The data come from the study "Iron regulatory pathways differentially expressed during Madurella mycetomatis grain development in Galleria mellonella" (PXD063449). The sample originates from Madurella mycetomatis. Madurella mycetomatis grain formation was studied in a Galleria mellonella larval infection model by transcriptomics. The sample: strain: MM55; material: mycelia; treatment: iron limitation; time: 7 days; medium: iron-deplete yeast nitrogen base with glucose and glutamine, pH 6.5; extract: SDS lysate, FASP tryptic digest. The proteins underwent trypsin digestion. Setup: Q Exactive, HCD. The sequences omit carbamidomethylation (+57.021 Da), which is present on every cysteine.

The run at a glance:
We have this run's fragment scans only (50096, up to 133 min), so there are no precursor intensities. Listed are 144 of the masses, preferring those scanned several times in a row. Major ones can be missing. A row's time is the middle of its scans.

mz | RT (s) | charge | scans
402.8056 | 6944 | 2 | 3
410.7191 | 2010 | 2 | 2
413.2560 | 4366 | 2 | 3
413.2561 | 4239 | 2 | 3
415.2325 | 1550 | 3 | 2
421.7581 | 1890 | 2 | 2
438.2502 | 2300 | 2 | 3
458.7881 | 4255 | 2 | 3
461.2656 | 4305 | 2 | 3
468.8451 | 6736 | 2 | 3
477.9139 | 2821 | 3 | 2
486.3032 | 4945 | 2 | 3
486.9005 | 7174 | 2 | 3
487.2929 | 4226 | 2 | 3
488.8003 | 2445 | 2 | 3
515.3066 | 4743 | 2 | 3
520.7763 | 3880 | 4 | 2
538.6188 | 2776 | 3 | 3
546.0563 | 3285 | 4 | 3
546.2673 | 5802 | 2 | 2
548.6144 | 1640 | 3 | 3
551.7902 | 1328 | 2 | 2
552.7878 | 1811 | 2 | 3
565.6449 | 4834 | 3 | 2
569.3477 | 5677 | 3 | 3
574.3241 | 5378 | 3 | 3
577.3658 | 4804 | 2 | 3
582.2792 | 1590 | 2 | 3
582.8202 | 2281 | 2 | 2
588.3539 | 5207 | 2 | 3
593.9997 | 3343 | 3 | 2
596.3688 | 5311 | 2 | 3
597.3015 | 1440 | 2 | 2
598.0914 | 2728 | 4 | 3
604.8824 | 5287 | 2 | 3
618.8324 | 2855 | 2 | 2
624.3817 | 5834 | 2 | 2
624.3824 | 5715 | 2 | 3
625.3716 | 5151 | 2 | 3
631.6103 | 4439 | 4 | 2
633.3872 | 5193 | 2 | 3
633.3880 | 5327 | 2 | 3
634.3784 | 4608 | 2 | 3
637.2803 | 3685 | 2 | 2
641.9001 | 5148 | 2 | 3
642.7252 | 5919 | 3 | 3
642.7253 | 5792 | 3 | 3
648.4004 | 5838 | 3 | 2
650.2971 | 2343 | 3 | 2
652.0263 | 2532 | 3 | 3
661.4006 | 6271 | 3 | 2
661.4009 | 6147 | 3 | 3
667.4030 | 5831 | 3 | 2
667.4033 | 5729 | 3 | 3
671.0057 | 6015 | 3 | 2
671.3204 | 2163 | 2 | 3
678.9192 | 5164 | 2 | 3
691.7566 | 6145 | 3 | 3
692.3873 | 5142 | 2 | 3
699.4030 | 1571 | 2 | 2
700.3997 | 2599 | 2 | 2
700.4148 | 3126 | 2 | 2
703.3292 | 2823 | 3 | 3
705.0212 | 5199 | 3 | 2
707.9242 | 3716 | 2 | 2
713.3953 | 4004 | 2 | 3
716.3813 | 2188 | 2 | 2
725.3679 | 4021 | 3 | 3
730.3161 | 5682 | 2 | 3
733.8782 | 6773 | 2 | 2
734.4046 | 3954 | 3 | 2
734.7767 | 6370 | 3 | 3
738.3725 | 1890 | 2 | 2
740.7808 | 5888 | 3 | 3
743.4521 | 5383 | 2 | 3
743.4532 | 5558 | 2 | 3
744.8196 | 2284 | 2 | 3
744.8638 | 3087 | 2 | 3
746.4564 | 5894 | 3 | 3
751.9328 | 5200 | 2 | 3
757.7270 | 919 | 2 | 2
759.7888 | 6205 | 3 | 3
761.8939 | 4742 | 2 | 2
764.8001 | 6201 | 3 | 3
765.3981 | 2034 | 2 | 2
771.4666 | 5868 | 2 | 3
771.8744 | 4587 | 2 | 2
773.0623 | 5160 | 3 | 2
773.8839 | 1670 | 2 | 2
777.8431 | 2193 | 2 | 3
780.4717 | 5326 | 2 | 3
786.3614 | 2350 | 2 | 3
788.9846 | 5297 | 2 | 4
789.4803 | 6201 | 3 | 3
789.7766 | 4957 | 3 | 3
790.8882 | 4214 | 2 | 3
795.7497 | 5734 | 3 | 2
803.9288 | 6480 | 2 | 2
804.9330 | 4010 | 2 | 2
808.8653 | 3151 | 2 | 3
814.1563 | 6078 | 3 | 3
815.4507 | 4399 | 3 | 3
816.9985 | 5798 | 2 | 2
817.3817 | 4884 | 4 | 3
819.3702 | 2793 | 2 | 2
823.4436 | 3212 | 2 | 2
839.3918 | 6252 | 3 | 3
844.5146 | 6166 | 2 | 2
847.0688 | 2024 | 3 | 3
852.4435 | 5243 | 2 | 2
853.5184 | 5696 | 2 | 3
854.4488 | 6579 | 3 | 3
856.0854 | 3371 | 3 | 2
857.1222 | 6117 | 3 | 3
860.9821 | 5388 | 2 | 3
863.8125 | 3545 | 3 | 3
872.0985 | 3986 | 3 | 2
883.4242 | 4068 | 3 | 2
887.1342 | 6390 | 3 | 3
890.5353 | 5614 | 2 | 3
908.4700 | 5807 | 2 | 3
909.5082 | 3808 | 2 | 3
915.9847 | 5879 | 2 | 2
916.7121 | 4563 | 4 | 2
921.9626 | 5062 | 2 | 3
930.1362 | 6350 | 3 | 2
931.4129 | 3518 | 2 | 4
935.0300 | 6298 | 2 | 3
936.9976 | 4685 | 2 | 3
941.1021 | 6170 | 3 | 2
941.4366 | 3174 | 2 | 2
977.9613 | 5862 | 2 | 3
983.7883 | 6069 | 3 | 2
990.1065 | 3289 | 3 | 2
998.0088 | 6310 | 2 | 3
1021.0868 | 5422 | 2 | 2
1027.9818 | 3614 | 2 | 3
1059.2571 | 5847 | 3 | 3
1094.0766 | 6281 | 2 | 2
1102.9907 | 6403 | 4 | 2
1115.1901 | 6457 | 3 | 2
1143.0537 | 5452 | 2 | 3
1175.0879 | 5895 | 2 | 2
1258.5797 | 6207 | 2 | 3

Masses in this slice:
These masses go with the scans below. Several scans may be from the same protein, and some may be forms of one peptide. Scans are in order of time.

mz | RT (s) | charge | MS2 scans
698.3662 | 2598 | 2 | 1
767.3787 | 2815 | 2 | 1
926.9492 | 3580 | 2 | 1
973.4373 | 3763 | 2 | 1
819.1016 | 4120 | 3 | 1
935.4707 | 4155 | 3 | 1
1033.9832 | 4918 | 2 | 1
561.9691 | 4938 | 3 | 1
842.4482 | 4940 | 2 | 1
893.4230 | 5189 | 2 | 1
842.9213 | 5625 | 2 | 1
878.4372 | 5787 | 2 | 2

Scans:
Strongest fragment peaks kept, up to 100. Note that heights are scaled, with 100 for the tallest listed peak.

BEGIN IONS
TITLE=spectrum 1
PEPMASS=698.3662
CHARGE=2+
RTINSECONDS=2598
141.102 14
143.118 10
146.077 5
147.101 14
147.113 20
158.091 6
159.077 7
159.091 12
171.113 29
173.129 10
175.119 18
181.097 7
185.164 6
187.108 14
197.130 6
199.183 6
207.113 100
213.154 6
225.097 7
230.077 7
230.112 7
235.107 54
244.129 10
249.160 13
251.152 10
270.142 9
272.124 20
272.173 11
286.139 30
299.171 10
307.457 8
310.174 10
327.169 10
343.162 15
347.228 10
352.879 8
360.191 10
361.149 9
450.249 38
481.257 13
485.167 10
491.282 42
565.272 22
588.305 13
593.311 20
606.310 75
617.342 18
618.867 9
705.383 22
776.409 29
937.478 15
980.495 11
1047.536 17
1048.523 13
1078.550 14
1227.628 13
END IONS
Ion assignments: none
Interpretation: unidentified

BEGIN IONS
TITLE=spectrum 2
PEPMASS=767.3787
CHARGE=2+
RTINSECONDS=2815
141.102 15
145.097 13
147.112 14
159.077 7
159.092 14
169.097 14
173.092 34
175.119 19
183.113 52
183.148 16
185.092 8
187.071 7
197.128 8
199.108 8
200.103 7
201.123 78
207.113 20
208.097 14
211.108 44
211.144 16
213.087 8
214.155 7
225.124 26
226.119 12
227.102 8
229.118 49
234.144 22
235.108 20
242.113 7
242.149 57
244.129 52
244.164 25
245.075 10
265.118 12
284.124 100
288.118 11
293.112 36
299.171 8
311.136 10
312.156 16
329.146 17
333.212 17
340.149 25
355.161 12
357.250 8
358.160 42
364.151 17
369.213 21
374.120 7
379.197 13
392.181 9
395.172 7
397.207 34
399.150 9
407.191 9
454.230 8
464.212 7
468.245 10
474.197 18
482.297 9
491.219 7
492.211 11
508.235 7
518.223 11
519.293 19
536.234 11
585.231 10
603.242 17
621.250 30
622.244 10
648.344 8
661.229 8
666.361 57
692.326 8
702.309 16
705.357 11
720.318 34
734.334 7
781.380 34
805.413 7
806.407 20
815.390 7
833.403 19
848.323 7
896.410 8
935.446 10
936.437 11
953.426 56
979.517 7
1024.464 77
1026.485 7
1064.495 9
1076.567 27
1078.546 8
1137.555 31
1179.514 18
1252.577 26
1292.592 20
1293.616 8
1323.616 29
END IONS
Ion assignments: 175.119 is y1; 666.361 is y6; 781.380 is y7; 896.410 is y8; 953.426 is y9; 1024.464 is y10; 1137.555 is y11; 1252.577 is y12; 1323.616 is y13; 211.144 is b2; 397.207 is b4; 648.344 is y6-H2O; 379.197 is b4-H2O; 183.148 is a2; 369.213 is a4; 242.149 is internal LAG; 284.124 is internal PAD; 468.245 is internal PADLA
Interpretation: LPADLAGDDGYGTLR - 0.99

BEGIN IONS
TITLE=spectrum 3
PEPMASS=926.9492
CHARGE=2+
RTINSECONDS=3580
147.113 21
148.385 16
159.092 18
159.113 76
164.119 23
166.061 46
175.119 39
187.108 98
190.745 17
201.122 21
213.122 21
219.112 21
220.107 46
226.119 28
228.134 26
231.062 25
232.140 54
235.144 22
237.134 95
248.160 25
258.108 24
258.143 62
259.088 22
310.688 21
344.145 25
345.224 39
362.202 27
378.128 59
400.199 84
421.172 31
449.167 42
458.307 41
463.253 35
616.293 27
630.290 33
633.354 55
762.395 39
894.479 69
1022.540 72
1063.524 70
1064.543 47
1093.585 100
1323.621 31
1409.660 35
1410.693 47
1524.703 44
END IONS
Ion assignments: 175.119 is y1; 232.140 is y2; 345.224 is y3; 458.307 is y4; 894.479 is y7; 1022.540 is y8; 1093.585 is y9; 1524.703 is y13; 187.108 is b2; 258.143 is b3; 159.113 is a2; 258.108 is internal AAD; 159.092 is imm W
Interpretation: SVAADNSDAQSWYLLGR - 0.99

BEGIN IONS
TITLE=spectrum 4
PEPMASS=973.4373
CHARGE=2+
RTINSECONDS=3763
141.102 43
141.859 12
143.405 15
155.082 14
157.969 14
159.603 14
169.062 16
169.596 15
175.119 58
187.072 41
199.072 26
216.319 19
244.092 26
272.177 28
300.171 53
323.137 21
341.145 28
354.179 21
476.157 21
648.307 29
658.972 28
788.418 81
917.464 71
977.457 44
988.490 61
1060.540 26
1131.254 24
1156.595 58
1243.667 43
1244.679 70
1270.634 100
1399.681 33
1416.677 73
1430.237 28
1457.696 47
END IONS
Ion assignments: 175.119 is y1; 788.418 is y6; 917.464 is y7; 988.490 is y8; 1156.595 is y10; 1270.634 is y12; 1399.681 is y13; 244.092 is internal GEG; 341.145 is internal EGGP
Interpretation: SSEGEGEGGPAAEGWLAWR - 0.90

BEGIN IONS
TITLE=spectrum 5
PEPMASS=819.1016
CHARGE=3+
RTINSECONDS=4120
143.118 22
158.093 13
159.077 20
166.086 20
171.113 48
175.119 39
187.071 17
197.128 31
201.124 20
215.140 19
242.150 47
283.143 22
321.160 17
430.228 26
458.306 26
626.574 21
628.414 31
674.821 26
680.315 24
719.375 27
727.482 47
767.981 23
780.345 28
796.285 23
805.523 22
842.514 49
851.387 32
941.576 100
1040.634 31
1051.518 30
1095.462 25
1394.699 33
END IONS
Ion assignments: 175.119 is y1; 458.306 is y4; 628.414 is y6; 727.482 is y7; 842.514 is y8; 941.576 is y9; 171.113 is b2; 242.150 is b3; 158.093 is y1-NH3; 143.118 is a2; 159.077 is internal AS; 187.071 is internal GE
Interpretation: VAAASGEGKAGEEDAAVVDVAVGLLR with an M+1 precursor - 0.90

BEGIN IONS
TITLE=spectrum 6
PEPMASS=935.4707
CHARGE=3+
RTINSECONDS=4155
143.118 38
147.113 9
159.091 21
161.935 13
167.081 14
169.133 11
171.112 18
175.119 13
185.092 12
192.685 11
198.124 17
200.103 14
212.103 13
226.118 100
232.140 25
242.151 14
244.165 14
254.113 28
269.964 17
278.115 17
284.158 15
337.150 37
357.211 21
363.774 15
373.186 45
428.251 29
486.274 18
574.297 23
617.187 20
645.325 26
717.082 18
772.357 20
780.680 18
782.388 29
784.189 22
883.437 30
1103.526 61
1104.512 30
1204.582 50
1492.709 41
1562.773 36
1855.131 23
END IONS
Ion assignments: 175.119 is y1; 574.297 is y6; 645.325 is y7; 782.388 is y8; 883.437 is y9; 1103.526 is y11; 1204.582 is y12; 1562.773 is y16; 171.112 is b2; 143.118 is a2; 200.103 is internal AGA
Interpretation: GIEPQ(deam)FIAPSSIASSLTGYTHAGAAAER with an M+1 precursor - 0.50 / GIEPQFIAPSSIASSLTGYTHAGAAAER with an M+2 precursor - 0.40
The 1 Da shift has two readings: isotope or deamidation.

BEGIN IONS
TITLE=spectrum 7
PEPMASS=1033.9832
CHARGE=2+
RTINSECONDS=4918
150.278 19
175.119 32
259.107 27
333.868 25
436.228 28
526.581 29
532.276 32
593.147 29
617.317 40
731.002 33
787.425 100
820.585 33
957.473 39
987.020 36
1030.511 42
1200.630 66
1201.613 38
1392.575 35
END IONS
Ion assignments: 175.119 is y1; 617.317 is y5; 787.425 is y7; 1030.511 is y9; 1200.630 is y11; 259.107 is b2-H2O
Interpretation: EFDAGFAEGLQDGLGQWAR - 0.90

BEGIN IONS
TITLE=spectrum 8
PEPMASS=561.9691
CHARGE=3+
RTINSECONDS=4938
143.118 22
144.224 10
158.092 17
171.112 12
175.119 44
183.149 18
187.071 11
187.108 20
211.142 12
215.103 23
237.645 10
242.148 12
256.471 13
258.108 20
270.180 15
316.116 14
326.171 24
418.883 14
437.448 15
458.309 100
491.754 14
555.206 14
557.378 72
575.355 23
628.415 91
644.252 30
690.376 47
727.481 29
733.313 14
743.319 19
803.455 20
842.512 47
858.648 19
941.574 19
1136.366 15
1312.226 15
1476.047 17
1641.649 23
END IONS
Ion assignments: 175.119 is y1; 458.309 is y4; 557.378 is y5; 628.415 is y6; 727.481 is y7; 842.512 is y8; 941.574 is y9; 258.108 is b3; 644.252 is b7; 743.319 is b8; 158.092 is y1-NH3; 555.206 is b6-H2O; 143.118 is internal AV-CO; 171.112 is internal AV; 187.071 is internal GE; 187.108 is internal VD-CO; 215.103 is internal VD; 242.148 is internal AAV; 270.180 is internal AVV; 316.116 is internal GEE
Interpretation: AGEEDAAVVDVAVGLLR - 0.99

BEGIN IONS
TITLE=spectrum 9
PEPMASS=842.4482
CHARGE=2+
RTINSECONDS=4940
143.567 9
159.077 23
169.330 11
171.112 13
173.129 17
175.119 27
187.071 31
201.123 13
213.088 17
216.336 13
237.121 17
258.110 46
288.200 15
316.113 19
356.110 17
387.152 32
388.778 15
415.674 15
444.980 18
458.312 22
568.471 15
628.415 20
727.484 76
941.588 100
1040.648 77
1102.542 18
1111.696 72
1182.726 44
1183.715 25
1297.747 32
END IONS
Same neutral mass as scan 8, in a different charge state and at about the same time. Shared peaks include that scan's b3, y1, y4, y6, y7 and y9.
Ion assignments: 175.119 is y1; 288.200 is y2; 458.312 is y4; 628.415 is y6; 727.484 is y7; 941.588 is y9; 1040.648 is y10; 1111.696 is y11; 1182.726 is y12; 1297.747 is y13; 258.110 is b3; 387.152 is b4; 159.077 is internal GE-CO; 171.112 is internal AV; 187.071 is internal GE; 316.113 is internal GEE
Interpretation: AGEEDAAVVDVAVGLLR - 0.99

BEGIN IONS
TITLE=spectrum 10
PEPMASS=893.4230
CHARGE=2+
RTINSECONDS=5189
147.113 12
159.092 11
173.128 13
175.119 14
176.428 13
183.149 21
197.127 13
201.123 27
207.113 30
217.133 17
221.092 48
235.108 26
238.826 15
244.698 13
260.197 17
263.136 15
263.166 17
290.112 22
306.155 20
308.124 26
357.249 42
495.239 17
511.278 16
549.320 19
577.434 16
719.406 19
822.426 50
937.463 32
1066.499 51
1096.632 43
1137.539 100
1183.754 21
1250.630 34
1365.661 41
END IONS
Ion assignments: 175.119 is y1; 306.155 is y2; 822.426 is y7; 937.463 is y8; 1066.499 is y9; 1137.539 is y10; 1250.630 is y11; 1365.661 is y12; 221.092 is b2; 308.124 is b3; 290.112 is b3-H2O; 173.128 is internal SL-CO; 201.123 is internal SL
Interpretation: YGSLDLAEDAFAQVMR - 0.99

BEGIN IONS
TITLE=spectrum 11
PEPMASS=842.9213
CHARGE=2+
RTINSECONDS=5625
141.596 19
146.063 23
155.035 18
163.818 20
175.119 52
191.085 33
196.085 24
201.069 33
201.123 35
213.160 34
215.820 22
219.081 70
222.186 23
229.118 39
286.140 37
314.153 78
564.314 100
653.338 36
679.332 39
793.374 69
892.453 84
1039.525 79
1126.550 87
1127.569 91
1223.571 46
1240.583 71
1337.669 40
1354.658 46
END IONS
Ion assignments: 175.119 is y1; 564.314 is y4; 679.332 is y5; 793.374 is y6; 1039.525 is y8; 1126.550 is y9; 1240.583 is y10; 219.081 is b2; 892.453 is b8; 1223.571 is y10-NH3; 201.069 is b2-H2O; 314.153 is b3-H2O; 191.085 is a2; 201.123 is internal SI; 229.118 is internal DI
Interpretation: MSILNSFVNDIFER - 0.99

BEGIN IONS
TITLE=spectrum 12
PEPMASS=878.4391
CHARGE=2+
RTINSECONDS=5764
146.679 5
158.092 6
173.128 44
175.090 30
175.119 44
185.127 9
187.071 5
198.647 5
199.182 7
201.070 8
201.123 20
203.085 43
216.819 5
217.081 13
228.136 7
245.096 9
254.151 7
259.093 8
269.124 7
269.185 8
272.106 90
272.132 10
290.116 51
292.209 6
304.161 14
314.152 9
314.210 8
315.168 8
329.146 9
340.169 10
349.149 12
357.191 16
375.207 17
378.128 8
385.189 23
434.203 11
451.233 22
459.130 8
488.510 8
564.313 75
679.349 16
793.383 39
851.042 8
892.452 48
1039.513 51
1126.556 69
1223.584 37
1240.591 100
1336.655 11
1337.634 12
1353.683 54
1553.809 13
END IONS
Against scan 11, this peptide measures about 71.04 Da heavier. The peaks in common include scan 11's y1, y4, y6, y8, y9 and y10. Moved by the same mass: scan 11's b2 to 290.116 (b3 here).
Ion assignments: 175.119 is y1; 304.161 is y2; 451.233 is y3; 564.313 is y4; 679.349 is y5; 793.383 is y6; 892.452 is y7; 1039.513 is y8; 1126.556 is y9; 1240.591 is y10; 1353.683 is y11; 1553.809 is y13; 203.085 is b2; 290.116 is b3; 158.092 is y1-NH3; 434.203 is y3-NH3; 1223.584 is y10-NH3; 1336.655 is y11-NH3; 272.106 is b3-H2O; 385.189 is b4-H2O; 175.090 is a2; 173.128 is internal SI-CO; 201.123 is internal SI; 228.136 is internal LN; 314.210 is internal SIL; 315.168 is internal LNS; 329.146 is internal VND; 349.149 is internal NSF
Interpretation: AMSILNSFVNDIFER - 0.99

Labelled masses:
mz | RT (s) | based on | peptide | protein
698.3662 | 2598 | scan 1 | not assigned | -
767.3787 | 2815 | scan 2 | LPADLAGDDGYGTLR | CENP-V/GFA domain-containing protein (A0A175W8T3)
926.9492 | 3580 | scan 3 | SVAADNSDAQSWYLLGR | General transcriptional corepressor ssn6 (A0A175WGV1)
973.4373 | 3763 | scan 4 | SSEGEGEGGPAAEGWLAWR | CENP-V/GFA domain-containing protein (A0A175W8T3)
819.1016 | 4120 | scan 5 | VAAASGEGKAGEEDAAVVDVAVGLLR with an M+1 precursor | CENP-V/GFA domain-containing protein (A0A175W8T3)
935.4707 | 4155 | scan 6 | GIEPQ(deam)FIAPSSIASSLTGYTHAGAAAER with an M+1 precursor (uncertain) | CENP-V/GFA domain-containing protein (A0A175W8T3)
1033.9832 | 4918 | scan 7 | EFDAGFAEGLQDGLGQWAR | CENP-V/GFA domain-containing protein (A0A175W8T3)
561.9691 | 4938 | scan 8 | AGEEDAAVVDVAVGLLR | CENP-V/GFA domain-containing protein (A0A175W8T3)
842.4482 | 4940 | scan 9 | AGEEDAAVVDVAVGLLR | CENP-V/GFA domain-containing protein (A0A175W8T3)
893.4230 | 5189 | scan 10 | YGSLDLAEDAFAQVMR | General transcriptional corepressor ssn6 (A0A175WGV1)
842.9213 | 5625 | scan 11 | MSILNSFVNDIFER | Histone H2B (A0A175VUG0)
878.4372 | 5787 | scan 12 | AMSILNSFVNDIFER | Histone H2B (A0A175VUG0)

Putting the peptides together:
- Scans 2, 4, 5, 6, 7, 8 and 9: 6 peptides of CENP-V/GFA domain-containing protein (MMYC01_203445, A0A175W8T3). These scans cover residues 67-94, 294-308, 338-382 and 394-412 of its 429 residues.
- Scans 3 and 10: 2 peptides of General transcriptional corepressor ssn6 (MMYC01_200725, A0A175WGV1). These scans cover residues 164-179 and 289-305 of its 877 residues.
- Scans 11 and 12: 2 peptides of Histone H2B (MMYC01_207311, A0A175VUG0). These scans cover residues 69-83 of its 137 residues.